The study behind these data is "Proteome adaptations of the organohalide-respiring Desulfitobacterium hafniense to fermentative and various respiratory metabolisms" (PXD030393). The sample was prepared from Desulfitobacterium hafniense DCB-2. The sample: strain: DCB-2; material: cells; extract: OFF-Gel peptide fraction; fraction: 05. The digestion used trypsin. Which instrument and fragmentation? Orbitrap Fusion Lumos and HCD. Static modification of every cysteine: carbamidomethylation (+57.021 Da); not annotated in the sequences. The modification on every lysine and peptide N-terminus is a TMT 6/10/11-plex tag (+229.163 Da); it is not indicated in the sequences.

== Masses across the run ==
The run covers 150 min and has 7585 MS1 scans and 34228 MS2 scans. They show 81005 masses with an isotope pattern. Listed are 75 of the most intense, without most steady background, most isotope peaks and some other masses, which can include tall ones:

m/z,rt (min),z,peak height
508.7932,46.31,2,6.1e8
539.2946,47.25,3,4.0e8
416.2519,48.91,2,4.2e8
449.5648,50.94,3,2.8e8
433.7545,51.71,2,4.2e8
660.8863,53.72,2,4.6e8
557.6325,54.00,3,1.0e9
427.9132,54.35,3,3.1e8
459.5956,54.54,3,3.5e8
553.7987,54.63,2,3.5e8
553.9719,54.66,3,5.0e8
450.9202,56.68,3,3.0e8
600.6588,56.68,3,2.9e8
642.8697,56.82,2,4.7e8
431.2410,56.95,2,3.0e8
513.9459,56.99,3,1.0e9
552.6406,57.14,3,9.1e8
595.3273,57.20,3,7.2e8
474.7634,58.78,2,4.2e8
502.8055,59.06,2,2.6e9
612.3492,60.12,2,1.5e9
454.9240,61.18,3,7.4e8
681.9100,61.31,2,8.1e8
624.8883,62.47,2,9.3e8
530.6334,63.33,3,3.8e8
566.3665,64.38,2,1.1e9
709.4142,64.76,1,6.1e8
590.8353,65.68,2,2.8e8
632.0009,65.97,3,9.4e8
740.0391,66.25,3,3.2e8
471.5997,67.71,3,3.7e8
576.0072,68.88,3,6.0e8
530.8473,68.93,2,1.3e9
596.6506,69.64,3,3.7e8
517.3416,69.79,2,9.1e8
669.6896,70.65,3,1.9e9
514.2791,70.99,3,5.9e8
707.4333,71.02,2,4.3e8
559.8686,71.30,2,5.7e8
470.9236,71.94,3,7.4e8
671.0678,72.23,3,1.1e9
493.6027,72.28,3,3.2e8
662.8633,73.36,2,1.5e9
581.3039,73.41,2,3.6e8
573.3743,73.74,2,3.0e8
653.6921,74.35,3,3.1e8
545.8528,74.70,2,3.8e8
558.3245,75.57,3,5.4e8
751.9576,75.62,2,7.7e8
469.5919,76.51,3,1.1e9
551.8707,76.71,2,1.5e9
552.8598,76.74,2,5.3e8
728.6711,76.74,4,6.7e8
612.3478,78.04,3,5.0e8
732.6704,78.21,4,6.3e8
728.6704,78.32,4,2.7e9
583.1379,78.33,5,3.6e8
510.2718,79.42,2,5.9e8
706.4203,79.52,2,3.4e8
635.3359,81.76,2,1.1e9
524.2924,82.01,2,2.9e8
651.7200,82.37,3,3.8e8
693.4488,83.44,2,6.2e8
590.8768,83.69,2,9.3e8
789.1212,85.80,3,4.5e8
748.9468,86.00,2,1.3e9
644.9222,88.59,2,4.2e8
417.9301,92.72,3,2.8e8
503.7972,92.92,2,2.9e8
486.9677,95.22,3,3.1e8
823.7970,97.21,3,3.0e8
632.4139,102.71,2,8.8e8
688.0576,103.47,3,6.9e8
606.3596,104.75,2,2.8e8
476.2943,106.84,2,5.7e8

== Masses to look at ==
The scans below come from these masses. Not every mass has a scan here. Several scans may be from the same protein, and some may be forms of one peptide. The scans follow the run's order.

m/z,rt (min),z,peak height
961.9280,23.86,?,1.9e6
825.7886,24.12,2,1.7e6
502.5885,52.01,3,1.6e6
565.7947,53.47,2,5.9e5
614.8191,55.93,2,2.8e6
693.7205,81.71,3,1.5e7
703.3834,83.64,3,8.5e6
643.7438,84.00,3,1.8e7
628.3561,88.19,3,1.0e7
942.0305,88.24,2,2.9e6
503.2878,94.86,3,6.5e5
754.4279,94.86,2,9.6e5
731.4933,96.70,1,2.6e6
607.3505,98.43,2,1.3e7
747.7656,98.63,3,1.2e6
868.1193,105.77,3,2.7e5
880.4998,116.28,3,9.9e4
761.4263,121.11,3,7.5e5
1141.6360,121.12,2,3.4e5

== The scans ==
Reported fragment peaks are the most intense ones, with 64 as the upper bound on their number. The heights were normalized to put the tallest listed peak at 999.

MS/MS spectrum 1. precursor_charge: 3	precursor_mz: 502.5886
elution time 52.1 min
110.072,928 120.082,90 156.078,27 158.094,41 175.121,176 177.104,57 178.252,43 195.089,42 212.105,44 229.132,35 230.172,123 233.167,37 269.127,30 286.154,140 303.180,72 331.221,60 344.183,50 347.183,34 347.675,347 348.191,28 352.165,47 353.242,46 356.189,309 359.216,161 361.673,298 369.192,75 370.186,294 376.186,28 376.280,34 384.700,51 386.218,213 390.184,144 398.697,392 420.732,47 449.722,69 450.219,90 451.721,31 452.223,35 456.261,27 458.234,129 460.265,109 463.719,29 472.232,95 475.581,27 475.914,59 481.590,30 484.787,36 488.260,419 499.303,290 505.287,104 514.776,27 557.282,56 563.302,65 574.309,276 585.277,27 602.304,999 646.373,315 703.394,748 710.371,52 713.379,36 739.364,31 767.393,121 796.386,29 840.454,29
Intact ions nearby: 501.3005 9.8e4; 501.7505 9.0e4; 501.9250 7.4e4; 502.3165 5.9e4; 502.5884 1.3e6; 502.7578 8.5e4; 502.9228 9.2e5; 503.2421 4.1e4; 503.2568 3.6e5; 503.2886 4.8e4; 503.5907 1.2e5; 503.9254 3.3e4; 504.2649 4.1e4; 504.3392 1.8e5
Top candidate: EENHGFIM(+15.99)QR - confident, 99%
Source protein: DUF4179 domain-containing protein (Dhaf_2272, B8FSU2)
Annotation: 175.121 y1+ | 303.180 y2+ | 450.219 y3+ | 563.302 y4+ | 710.371 y5+ | 767.393 y6+ | 359.216 b1+ | 488.260 b2+ | 602.304 b3+ | 739.364 b4+ | 370.186 b4++ | 796.386 b5+ | 398.697 b5++ | 472.232 b6++ | 158.094 y1-NH3+ | 286.154 y2-NH3+ | 386.218 y3-CH4SO+ | 499.303 y4-CH4SO+ | 646.373 y5-CH4SO+ | 703.394 y6-CH4SO+ | 840.454 y7-CH4SO+ | 585.277 b3-NH3+ | 361.673 b4-NH3++ | 390.184 b5-NH3++ | 463.719 b6-NH3++ | 331.221 a1+ | 460.265 a2+ | 574.309 a3+ | 195.089 HG internal | 110.072 imm H | 120.082 imm F | 230.172 intact tag

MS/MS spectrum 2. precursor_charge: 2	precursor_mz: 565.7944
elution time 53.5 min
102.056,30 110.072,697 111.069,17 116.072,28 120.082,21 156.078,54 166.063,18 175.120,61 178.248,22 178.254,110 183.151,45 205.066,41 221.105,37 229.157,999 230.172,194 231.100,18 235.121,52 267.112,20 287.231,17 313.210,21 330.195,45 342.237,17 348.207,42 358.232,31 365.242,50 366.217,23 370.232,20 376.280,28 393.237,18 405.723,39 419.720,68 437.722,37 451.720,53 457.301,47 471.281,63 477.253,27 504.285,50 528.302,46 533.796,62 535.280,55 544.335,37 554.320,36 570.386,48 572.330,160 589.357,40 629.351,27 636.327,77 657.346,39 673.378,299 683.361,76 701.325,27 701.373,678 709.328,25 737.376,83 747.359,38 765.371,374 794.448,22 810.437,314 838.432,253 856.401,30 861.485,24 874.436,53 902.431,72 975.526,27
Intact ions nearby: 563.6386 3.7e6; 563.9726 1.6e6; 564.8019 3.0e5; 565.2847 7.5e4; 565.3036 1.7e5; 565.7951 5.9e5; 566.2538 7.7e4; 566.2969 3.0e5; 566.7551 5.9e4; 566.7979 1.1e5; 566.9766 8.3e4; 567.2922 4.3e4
Top candidate: M(+15.99)GTTEHPL - probable, 95%
Source protein: [methyl-Co(III) glycine betaine-specific corrinoid protein]--tetrahydrofolate methyltransferase (mtgA, Q24SP6)
Annotation: 229.157 y2+ | 366.217 y3+ | 535.280 b3+ | 636.327 b4+ | 765.371 b5+ | 902.431 b6+ | 451.720 b6++ | 348.207 y3-H2O+ | 477.253 y4-H2O+ | 370.232 b2-CH4SO+ | 471.281 b3-CH4SO+ | 572.330 b4-CH4SO+ | 701.373 b5-CH4SO+ | 747.359 b5-H2O+ | 838.432 b6-CH4SO+ | 737.376 a5+ | 874.436 a6+ | 533.796 precursor-CH4SO++ | 102.056 imm E | 110.072 imm H | 230.172 intact tag

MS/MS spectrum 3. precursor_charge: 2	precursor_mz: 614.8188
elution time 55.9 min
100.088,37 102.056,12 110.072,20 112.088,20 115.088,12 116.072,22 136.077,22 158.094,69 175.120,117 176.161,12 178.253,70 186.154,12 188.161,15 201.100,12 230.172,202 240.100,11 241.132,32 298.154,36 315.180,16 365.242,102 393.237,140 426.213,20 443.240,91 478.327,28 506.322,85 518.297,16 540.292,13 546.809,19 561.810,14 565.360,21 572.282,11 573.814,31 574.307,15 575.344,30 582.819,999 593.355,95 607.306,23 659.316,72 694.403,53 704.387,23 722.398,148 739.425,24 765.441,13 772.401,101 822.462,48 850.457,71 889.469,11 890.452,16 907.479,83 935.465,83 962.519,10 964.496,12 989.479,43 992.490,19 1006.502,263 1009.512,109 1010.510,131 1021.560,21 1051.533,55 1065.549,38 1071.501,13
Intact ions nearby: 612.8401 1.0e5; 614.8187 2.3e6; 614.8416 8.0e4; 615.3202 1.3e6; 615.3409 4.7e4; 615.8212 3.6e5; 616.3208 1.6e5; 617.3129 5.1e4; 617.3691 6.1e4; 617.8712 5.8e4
Top candidate: YLSEQGM(+15.99)R - confident, 99%
Source protein: Cobyrinic acid ac-diamide synthase (Dhaf_2799, B8FXA4)
Annotation: 175.120 y1+ | 393.237 b1+ | 506.322 b2+ | 593.355 b3+ | 722.398 b4+ | 850.457 b5+ | 907.479 b6+ | 158.094 y1-NH3+ | 315.180 y3-CH4SO+ | 443.240 y4-CH4SO+ | 572.282 y5-CH4SO+ | 659.316 y6-CH4SO+ | 772.401 y7-CH4SO+ | 575.344 b3-H2O+ | 704.387 b4-H2O+ | 889.469 b6-H2O+ | 890.452 b6-NH3+ | 365.242 a1+ | 478.327 a2+ | 565.360 a3+ | 694.403 a4+ | 822.462 a5+ | 582.819 precursor-CH4SO++ | 102.056 imm E | 112.088 imm R-NH3 | 136.077 imm Y | 230.172 intact tag

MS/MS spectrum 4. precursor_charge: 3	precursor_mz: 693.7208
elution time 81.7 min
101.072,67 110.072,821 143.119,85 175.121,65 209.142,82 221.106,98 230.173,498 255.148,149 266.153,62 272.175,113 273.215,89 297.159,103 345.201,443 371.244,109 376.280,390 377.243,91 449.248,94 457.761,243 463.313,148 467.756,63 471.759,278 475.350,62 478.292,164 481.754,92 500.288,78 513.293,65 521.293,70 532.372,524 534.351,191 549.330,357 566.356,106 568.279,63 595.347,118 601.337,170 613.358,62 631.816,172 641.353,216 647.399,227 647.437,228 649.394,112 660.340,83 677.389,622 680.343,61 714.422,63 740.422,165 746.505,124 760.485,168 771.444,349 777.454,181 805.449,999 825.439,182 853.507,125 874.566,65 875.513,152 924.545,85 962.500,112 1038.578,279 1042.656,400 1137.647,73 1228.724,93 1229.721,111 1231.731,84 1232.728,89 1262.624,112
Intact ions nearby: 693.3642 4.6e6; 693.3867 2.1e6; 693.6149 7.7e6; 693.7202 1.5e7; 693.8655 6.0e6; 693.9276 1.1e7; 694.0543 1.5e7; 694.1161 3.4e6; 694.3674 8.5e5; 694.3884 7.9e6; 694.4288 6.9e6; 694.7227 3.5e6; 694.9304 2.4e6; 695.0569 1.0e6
Top candidate: FTAQQHVYDIN(+0.98)GVK - confident, 99%
Source protein: [methyl-Co(III) glycine betaine-specific corrinoid protein]--tetrahydrofolate methyltransferase (mtgA, Q24SP6)
Annotation: 376.280 y1+ | 475.350 y2+ | 532.372 y3+ | 647.399 y4+ | 760.485 y5+ | 875.513 y6+ | 1038.578 y7+ | 1137.647 y8+ | 377.243 b1+ | 478.292 b2+ | 549.330 b3+ | 677.389 b4+ | 805.449 b5+ | 471.759 b6++ | 521.293 b7++ | 660.340 b9++ | 649.394 a4+ | 777.454 a5+ | 101.072 imm Q | 110.072 imm H | 230.173 intact tag

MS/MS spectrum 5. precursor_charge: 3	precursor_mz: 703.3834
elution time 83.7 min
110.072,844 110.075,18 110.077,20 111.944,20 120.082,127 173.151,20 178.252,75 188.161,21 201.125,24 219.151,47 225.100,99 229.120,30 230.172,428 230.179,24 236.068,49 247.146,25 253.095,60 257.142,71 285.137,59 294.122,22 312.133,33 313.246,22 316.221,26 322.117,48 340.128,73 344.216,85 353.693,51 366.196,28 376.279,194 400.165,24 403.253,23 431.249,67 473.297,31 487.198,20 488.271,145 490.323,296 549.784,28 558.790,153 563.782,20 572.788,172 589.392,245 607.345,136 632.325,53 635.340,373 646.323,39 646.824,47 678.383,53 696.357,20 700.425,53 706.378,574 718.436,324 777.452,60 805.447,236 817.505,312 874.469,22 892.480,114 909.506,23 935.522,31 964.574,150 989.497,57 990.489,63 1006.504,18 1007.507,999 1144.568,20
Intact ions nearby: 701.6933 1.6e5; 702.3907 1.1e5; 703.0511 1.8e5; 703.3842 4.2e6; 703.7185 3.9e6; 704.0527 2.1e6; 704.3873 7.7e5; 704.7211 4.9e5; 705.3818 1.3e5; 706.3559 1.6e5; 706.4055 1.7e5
Top candidate: NSGFAVSDHFVEVNK - confident, 99%
Source protein: DNA-damage-inducible protein D (Dhaf_4089, B8FT82)
Annotation: 376.279 y1+ | 490.323 y2+ | 589.392 y3+ | 718.436 y4+ | 817.505 y5+ | 964.574 y6+ | 344.216 b1+ | 431.249 b2+ | 488.271 b3+ | 635.340 b4+ | 706.378 b5+ | 805.447 b6+ | 892.480 b7+ | 1007.507 b8+ | 1144.568 b9+ | 572.788 b9++ | 646.323 b10++ | 473.297 y2-NH3+ | 700.425 y4-H2O+ | 874.469 b7-H2O+ | 989.497 b8-H2O+ | 990.489 b8-NH3+ | 563.782 b9-H2O++ | 316.221 a1+ | 403.253 a2+ | 607.345 a4+ | 678.383 a5+ | 777.452 a6+ | 201.125 VE-CO internal | 219.151 FV-CO internal | 225.100 DH-CO internal | 229.120 VE internal | 247.146 FV internal | 253.095 DH internal | 257.142 HF-CO internal | 285.137 HF internal | 322.117 SDH-H2O internal | 340.128 SDH internal | 400.165 DHF internal | 487.198 SDHF internal | 110.072 imm H | 120.082 imm F | 230.172 intact tag | 646.824 b10++ iso1

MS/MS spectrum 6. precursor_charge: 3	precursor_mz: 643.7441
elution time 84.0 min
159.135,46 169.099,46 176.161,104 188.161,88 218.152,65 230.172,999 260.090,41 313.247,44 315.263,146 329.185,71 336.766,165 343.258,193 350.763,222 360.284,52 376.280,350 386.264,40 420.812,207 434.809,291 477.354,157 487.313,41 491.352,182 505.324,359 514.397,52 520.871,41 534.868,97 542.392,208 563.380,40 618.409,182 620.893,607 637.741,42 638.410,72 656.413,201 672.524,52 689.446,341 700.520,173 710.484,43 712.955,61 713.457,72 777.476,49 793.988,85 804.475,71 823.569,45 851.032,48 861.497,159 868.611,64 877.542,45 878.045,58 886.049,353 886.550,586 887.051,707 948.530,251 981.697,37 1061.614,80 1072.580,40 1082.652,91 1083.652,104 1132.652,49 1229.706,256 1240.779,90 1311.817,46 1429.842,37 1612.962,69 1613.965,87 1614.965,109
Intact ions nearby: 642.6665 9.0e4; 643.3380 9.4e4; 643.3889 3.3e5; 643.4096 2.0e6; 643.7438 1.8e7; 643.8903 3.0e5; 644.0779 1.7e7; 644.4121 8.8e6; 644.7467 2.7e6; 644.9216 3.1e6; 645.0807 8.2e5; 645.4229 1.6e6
Top candidate: LKPALSGDALEK - confident, 99%
Source protein: Cobalamin B12-binding domain protein (Dhaf_0720, B8FVZ8)
Annotation: 376.280 y1+ | 505.324 y2+ | 618.409 y3+ | 689.446 y4+ | 804.475 y5+ | 861.497 y6+ | 948.530 y7+ | 1061.614 y8+ | 1132.652 y9+ | 1229.706 y10+ | 793.988 y11++ | 343.258 b1+ | 700.520 b2+ | 350.763 b2++ | 868.611 b4+ | 434.809 b4++ | 981.697 b5+ | 491.352 b5++ | 534.868 b6++ | 563.380 b7++ | 1240.779 b8+ | 620.893 b8++ | 1311.817 b9+ | 656.413 b9++ | 712.955 b10++ | 777.476 b11++ | 487.313 y2-H2O+ | 315.263 a1+ | 672.524 a2+ | 637.741 precursor-H2O+++ | 169.099 PA internal | 260.090 SGD internal | 329.185 ALSG internal | 230.172 intact tag | 713.457 b10++ iso1

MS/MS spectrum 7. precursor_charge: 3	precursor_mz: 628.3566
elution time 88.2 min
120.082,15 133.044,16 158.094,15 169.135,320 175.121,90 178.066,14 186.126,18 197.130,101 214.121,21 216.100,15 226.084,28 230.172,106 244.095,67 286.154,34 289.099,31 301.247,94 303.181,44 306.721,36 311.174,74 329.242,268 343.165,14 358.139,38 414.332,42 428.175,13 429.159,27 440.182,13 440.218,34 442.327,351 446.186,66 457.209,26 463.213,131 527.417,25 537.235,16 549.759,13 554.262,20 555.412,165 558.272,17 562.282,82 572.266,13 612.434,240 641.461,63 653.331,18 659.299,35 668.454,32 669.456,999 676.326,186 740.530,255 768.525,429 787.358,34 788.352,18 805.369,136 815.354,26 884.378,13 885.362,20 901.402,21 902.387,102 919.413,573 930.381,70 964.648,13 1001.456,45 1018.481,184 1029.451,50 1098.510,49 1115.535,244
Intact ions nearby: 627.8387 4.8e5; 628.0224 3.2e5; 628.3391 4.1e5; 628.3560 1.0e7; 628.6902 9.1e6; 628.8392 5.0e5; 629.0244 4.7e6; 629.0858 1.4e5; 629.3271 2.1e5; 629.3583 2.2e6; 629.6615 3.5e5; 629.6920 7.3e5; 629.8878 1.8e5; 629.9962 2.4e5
Top candidate: VIIGGVPVNENVCQR - confident, 99%
Source protein: Cobalamin B12-binding domain protein (Dhaf_0720, B8FVZ8)
Annotation: 175.121 y1+ | 303.181 y2+ | 463.213 y3+ | 562.282 y4+ | 676.326 y5+ | 805.369 y6+ | 919.413 y7+ | 1018.481 y8+ | 1115.535 y9+ | 558.272 y9++ | 329.242 b1+ | 442.327 b2+ | 555.412 b3+ | 612.434 b4+ | 669.456 b5+ | 768.525 b6+ | 964.648 b8+ | 158.094 y1-NH3+ | 286.154 y2-NH3+ | 446.186 y3-NH3+ | 659.299 y5-NH3+ | 787.358 y6-H2O+ | 901.402 y7-H2O+ | 902.387 y7-NH3+ | 1001.456 y8-NH3+ | 1098.510 y9-NH3+ | 549.759 y9-NH3++ | 301.247 a1+ | 414.332 a2+ | 527.417 a3+ | 641.461 a5+ | 740.530 a6+ | 169.135 VP-CO internal | 186.126 VN-CO internal | 197.130 VP internal | 214.121 VN internal | 216.100 NE-CO internal | 226.084 NE-H2O internal | 244.095 NE internal | 289.099 CQ internal | 311.174 PVN internal | 343.165 VNE internal | 358.139 NEN internal | 440.218 PVNE internal | 457.209 VNEN internal | 554.262 PVNEN internal | 653.331 PVNENV internal | 133.044 imm C(cam) | 230.172 intact tag

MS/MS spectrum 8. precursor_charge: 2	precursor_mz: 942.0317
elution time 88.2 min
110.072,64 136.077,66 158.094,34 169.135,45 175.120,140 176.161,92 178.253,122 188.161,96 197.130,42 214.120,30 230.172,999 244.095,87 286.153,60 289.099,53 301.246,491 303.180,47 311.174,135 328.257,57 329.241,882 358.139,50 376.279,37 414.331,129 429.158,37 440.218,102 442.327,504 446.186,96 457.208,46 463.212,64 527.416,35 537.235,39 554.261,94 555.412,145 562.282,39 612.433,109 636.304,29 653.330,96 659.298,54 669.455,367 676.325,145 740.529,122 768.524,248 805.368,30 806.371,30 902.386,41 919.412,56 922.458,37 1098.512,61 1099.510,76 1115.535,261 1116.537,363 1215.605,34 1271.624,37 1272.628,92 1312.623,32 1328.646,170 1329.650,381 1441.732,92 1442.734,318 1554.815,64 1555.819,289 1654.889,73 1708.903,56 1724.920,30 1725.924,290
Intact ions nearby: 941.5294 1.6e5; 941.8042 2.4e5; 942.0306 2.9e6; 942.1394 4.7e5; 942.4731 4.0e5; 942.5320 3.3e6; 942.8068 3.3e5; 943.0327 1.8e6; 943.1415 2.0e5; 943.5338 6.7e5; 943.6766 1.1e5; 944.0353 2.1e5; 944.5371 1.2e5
The same neutral mass as scan 7, in a different charge state and at about the same time. Shared peaks include that scan's y1+, y2+, y3+, y4+, y5+, y6+, y7+ and y9+.
Top candidate: VIIGGVPVNENVCQR - confident, 99%
Source protein: Cobalamin B12-binding domain protein (Dhaf_0720, B8FVZ8)
Annotation: 175.120 y1+ | 303.180 y2+ | 463.212 y3+ | 562.282 y4+ | 676.325 y5+ | 805.368 y6+ | 919.412 y7+ | 1115.535 y9+ | 1271.624 y11+ | 1328.646 y12+ | 1441.732 y13+ | 1554.815 y14+ | 329.241 b1+ | 442.327 b2+ | 555.412 b3+ | 612.433 b4+ | 669.455 b5+ | 768.524 b6+ | 158.094 y1-NH3+ | 286.153 y2-NH3+ | 446.186 y3-NH3+ | 659.298 y5-NH3+ | 902.386 y7-NH3+ | 1098.512 y9-NH3+ | 301.246 a1+ | 414.331 a2+ | 527.416 a3+ | 740.529 a6+ | 169.135 VP-CO internal | 197.130 VP internal | 214.120 VN internal | 244.095 NE internal | 289.099 CQ internal | 311.174 PVN internal | 358.139 NEN internal | 440.218 PVNE internal | 457.208 VNEN internal | 554.261 PVNEN internal | 653.330 PVNENV internal | 230.172 intact tag | 806.371 y6+ iso1 | 1099.510 y9-NH3+ iso1

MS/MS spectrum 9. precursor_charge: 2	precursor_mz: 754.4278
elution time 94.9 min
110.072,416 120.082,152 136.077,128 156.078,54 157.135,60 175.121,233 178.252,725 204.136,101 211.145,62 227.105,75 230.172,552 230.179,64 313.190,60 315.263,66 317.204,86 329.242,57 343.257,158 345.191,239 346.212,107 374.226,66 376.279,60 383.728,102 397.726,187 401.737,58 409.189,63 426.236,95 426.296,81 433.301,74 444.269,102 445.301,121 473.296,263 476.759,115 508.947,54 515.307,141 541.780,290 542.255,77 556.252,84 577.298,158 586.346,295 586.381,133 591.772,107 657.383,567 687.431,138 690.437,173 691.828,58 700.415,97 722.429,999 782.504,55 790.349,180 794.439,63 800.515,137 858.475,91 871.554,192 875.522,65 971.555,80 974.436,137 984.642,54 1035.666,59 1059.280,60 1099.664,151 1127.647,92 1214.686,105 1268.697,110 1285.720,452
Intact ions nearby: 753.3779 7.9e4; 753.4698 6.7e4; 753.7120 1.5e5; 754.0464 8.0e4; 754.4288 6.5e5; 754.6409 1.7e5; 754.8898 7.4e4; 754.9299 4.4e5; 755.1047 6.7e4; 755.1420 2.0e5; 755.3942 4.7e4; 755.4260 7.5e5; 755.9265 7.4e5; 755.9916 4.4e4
Top candidate: SGVLTLALDSM(+15.99)R - confident, 99%
Source protein: Cobalamin B12-binding domain protein (Dhaf_0720, B8FVZ8)
Annotation: 175.121 y1+ | 409.189 y3+ | 317.204 b1+ | 374.226 b2+ | 473.296 b3+ | 586.381 b4+ | 687.431 b5+ | 800.515 b6+ | 871.554 b7+ | 984.642 b8+ | 1099.664 b9+ | 345.191 y3-CH4SO+ | 858.475 y8-CH4SO+ | 971.555 y9-CH4SO+ | 1127.647 y11-CH4SO+ | 782.504 b6-H2O+ | 445.301 a3+ | 722.429 precursor-CH4SO++ | 230.172 intact tag

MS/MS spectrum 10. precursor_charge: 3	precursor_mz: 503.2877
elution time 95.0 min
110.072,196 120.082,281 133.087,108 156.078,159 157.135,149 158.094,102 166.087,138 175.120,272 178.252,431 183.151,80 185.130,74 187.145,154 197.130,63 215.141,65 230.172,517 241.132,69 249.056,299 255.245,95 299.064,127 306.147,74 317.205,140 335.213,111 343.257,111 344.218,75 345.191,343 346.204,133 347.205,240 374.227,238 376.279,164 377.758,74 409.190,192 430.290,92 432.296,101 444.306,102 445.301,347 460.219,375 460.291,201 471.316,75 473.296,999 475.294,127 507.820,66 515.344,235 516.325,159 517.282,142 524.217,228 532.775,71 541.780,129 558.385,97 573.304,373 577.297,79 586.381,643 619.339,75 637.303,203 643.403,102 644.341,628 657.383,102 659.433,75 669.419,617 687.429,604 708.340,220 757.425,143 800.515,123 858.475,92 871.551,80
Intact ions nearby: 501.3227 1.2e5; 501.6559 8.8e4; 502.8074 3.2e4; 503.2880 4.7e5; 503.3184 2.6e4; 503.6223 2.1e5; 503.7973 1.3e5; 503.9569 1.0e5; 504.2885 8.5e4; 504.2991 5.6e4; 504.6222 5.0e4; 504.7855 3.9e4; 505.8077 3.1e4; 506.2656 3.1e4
Same neutral mass as scan 9, in a different charge state and at about the same time. Shared peaks include scan 9's b2+, b3+, b4+, b5+, b6+, b7+, y1+ and y3+.
Top candidate: SGVLTLALDSM(+15.99)R - confident, 99%
Source protein: Cobalamin B12-binding domain protein (Dhaf_0720, B8FVZ8)
Annotation: 175.120 y1+ | 409.190 y3+ | 524.217 y4+ | 637.303 y5+ | 708.340 y6+ | 317.205 b1+ | 374.227 b2+ | 473.296 b3+ | 586.381 b4+ | 687.429 b5+ | 800.515 b6+ | 871.551 b7+ | 158.094 y1-NH3+ | 345.191 y3-CH4SO+ | 460.219 y4-CH4SO+ | 573.304 y5-CH4SO+ | 644.341 y6-CH4SO+ | 757.425 y7-CH4SO+ | 858.475 y8-CH4SO+ | 669.419 b5-H2O+ | 445.301 a3+ | 558.385 a4+ | 659.433 a5+ | 230.172 intact tag

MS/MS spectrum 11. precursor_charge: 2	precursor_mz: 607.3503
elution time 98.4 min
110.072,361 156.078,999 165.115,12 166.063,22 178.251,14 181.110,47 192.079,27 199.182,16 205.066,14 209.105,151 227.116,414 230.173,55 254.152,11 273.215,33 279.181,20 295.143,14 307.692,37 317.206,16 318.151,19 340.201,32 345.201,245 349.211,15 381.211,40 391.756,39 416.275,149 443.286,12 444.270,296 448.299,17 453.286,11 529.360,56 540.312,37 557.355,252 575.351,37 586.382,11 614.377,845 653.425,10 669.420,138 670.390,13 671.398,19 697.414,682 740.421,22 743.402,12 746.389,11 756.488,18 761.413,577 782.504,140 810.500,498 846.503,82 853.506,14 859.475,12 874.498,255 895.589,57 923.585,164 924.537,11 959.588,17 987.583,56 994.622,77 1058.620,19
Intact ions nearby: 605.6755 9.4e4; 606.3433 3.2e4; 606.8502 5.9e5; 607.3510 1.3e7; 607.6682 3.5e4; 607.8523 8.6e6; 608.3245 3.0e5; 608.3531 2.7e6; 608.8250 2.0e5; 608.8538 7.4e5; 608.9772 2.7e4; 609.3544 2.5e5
Top candidate: DVLGM(+15.99)LIAH - confident, 99%
Source protein: 60 kDa chaperonin (Dhaf_0735, B8FW13)
Annotation: 156.078 y1+ | 227.116 y2+ | 340.201 y3+ | 453.286 y4+ | 345.201 b1+ | 444.270 b2+ | 557.355 b3+ | 614.377 b4+ | 761.413 b5+ | 874.498 b6+ | 987.583 b7+ | 1058.620 b8+ | 209.105 y2-H2O+ | 697.414 b5-CH4SO+ | 743.402 b5-H2O+ | 810.500 b6-CH4SO+ | 923.585 b7-CH4SO+ | 994.622 b8-CH4SO+ | 317.206 a1+ | 416.275 a2+ | 529.360 a3+ | 586.382 a4+ | 846.503 a6+ | 959.588 a7+ | 575.351 precursor-CH4SO++ | 205.066 GM(+15.99) internal | 318.151 LGM(+15.99) internal | 110.072 imm H | 230.173 intact tag

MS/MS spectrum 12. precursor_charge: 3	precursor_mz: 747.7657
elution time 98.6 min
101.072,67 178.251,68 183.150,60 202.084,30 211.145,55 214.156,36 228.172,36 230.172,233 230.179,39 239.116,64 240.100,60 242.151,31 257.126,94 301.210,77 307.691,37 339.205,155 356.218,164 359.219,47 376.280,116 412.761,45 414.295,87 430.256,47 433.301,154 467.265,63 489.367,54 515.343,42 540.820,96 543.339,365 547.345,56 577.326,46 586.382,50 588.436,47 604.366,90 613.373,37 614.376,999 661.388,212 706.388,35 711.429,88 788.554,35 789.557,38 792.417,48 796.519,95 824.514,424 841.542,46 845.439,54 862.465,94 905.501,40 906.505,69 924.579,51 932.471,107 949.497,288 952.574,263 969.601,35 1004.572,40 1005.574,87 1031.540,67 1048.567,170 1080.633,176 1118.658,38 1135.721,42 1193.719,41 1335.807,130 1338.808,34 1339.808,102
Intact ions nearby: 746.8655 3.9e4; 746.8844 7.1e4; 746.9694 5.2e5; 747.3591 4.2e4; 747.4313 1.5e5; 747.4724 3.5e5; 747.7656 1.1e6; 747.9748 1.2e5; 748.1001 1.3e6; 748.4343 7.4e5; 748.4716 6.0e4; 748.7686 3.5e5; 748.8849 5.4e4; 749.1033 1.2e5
Top candidate: ALEAPLQQIVSNSGGNGK - confident, 99%
Source protein: 60 kDa chaperonin (Dhaf_0735, B8FW13)
Annotation: 376.280 y1+ | 433.301 y2+ | 547.345 y3+ | 604.366 y4+ | 661.388 y5+ | 862.465 y7+ | 949.497 y8+ | 1048.567 y9+ | 301.210 b1+ | 414.295 b2+ | 543.339 b3+ | 614.376 b4+ | 711.429 b5+ | 824.514 b6+ | 952.574 b7+ | 1080.633 b8+ | 1193.719 b9+ | 845.439 y7-NH3+ | 932.471 y8-NH3+ | 1031.540 y9-NH3+ | 905.501 y16-H2O++ | 515.343 a3+ | 586.382 a4+ | 796.519 a6+ | 924.579 a7+ | 183.150 PL-CO internal | 202.084 SN internal | 211.145 PL internal | 214.156 LQ-CO internal | 242.151 LQ internal | 257.126 QQ internal | 339.205 PLQ internal | 467.265 PLQQ internal | 101.072 imm Q | 230.172 intact tag

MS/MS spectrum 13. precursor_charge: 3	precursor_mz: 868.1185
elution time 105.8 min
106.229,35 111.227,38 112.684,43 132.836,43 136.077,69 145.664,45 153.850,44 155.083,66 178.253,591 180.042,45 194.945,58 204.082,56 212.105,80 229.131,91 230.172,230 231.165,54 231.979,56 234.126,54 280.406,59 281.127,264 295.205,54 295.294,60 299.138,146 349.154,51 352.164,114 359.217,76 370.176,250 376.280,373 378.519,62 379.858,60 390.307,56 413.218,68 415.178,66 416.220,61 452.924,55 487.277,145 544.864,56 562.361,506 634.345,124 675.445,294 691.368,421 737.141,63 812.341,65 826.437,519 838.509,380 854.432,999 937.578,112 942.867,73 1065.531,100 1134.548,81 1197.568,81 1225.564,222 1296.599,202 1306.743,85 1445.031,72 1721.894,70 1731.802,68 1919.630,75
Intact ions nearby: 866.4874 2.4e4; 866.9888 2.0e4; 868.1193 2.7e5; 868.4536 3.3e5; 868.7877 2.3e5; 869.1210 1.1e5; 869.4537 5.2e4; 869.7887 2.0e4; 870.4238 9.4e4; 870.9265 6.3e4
Top candidate: EQFGYPGGCAPSNAVYLWK - confident, 99%
Source protein: [methyl-Co(III) glycine betaine-specific corrinoid protein]--tetrahydrofolate methyltransferase (mtgA, Q24SP6)
Annotation: 376.280 y1+ | 562.361 y2+ | 675.445 y3+ | 838.509 y4+ | 937.578 y5+ | 1306.743 y9+ | 826.437 y13++ | 359.217 b1+ | 487.277 b2+ | 634.345 b3+ | 691.368 b4+ | 854.432 b5+ | 1065.531 b8+ | 1225.564 b9+ | 1296.599 b10+ | 1197.568 a9+ | 155.083 PG internal | 212.105 PGG internal | 281.127 PSN-H2O internal | 299.138 PSN internal | 370.176 APSN internal | 136.077 imm Y | 230.172 intact tag

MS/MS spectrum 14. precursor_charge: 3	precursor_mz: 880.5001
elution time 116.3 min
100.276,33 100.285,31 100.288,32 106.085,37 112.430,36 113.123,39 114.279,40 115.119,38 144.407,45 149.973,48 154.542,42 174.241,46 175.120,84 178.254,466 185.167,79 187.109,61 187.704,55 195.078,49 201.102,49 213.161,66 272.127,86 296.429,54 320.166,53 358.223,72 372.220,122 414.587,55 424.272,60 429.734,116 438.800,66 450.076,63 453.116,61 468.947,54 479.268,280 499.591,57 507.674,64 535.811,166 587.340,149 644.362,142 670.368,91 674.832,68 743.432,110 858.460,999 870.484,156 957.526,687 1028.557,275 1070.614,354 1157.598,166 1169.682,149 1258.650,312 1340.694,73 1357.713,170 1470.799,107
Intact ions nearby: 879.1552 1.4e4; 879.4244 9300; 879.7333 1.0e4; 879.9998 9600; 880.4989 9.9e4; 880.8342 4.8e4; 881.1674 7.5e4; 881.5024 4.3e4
Top candidate: GTAQGVDVLVIVTEASTVSAHTVR - confident, 99%
Source protein: Cobyrinic acid ac-diamide synthase (Dhaf_2799, B8FXA4)
Annotation: 175.120 y1+ | 670.368 y6+ | 870.484 y8+ | 479.268 y9++ | 1028.557 y10+ | 1157.598 y11+ | 1258.650 y12+ | 1357.713 y13+ | 1470.799 y14+ | 587.340 b4+ | 644.362 b5+ | 743.432 b6+ | 858.460 b7+ | 957.526 b8+ | 1070.614 b9+ | 1169.682 b10+ | 1340.694 y13-NH3+ | 185.167 VL-CO internal | 187.109 VS internal | 213.161 VL internal | 272.127 GVD internal

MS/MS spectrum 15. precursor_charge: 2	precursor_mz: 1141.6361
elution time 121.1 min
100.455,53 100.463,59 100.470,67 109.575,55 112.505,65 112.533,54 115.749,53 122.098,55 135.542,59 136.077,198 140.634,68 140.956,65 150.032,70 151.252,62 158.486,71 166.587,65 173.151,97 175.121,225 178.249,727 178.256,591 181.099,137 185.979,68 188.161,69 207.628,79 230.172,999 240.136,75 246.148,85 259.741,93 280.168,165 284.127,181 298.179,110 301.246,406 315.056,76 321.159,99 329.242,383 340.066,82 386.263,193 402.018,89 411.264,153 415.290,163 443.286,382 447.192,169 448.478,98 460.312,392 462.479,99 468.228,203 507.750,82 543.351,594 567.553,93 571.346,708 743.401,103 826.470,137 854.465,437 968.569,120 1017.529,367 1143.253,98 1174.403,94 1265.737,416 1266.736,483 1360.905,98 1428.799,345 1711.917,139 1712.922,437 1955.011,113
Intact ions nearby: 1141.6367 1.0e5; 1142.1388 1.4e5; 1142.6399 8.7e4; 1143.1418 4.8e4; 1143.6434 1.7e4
Top candidate: VGGQPGEYPTVLIGSIFYR - probable, 90%
Source protein: [methyl-Co(III) glycine betaine-specific corrinoid protein]--tetrahydrofolate methyltransferase (mtgA, Q24SP6)
Annotation: 175.121 y1+ | 968.569 y8+ | 1265.737 y11+ | 1428.799 y12+ | 1711.917 y15+ | 329.242 b1+ | 386.263 b2+ | 443.286 b3+ | 571.346 b4+ | 854.465 b7+ | 1017.529 b8+ | 321.159 y2-NH3+ | 468.228 y3-NH3+ | 301.246 a1+ | 415.290 a3+ | 543.351 a4+ | 826.470 a7+ | 280.168 PTV-H2O internal | 284.127 PGE internal | 298.179 PTV internal | 411.264 PTVL internal | 447.192 PGEY internal | 136.077 imm Y | 230.172 intact tag | 1266.736 y11+ iso1

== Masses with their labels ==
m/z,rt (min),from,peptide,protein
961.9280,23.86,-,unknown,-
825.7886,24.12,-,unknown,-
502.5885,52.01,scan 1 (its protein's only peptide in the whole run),EENHGFIM(+15.99)QR,DUF4179 domain-containing protein (B8FSU2) (rests on one peptide)
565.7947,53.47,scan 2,M(+15.99)GTTEHPL,mtgA
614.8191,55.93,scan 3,YLSEQGM(+15.99)R,Cobyrinic acid ac-diamide synthase (B8FXA4)
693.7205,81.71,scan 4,FTAQQHVYDIN(+0.98)GVK,mtgA
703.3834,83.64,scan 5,NSGFAVSDHFVEVNK,DNA-damage-inducible protein D (B8FT82)
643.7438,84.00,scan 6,LKPALSGDALEK,Cobalamin B12-binding domain protein (B8FVZ8)
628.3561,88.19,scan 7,VIIGGVPVNENVCQR,Cobalamin B12-binding domain protein (B8FVZ8)
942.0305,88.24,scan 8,VIIGGVPVNENVCQR,Cobalamin B12-binding domain protein (B8FVZ8)
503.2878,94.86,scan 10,SGVLTLALDSM(+15.99)R,Cobalamin B12-binding domain protein (B8FVZ8)
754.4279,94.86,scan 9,SGVLTLALDSM(+15.99)R,Cobalamin B12-binding domain protein (B8FVZ8)
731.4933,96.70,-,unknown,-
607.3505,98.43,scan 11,DVLGM(+15.99)LIAH,60 kDa chaperonin (B8FW13)
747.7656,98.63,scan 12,ALEAPLQQIVSNSGGNGK,60 kDa chaperonin (B8FW13)
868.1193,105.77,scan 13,EQFGYPGGCAPSNAVYLWK,mtgA
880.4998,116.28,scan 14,GTAQGVDVLVIVTEASTVSAHTVR,Cobyrinic acid ac-diamide synthase (B8FXA4)
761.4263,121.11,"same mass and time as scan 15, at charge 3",VGGQPGEYPTVLIGSIFYR,mtgA
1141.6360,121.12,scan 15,VGGQPGEYPTVLIGSIFYR,mtgA

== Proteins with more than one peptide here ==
- Scans 2, 4, 13 and 15: 4 peptides of [methyl-Co(III) glycine betaine-specific corrinoid protein]--tetrahydrofolate methyltransferase (mtgA, Q24SP6). These scans cover residues 4-36, 215-233 and 295-302 of its 306 residues.
- Scans 3 and 14: 2 peptides of Cobyrinic acid ac-diamide synthase (Dhaf_2799, B8FXA4). These scans cover residues 23-30 and 149-172 of its 255 residues.
- Scans 6, 7, 8, 9 and 10: 3 peptides of Cobalamin B12-binding domain protein (Dhaf_0720, B8FVZ8). These scans cover residues 77-88, 147-158 and 175-189 of its 211 residues.
- Scans 11 and 12: 2 peptides of 60 kDa chaperonin (Dhaf_0735, B8FW13). These scans cover residues 247-255 and 436-453 of its 515 residues.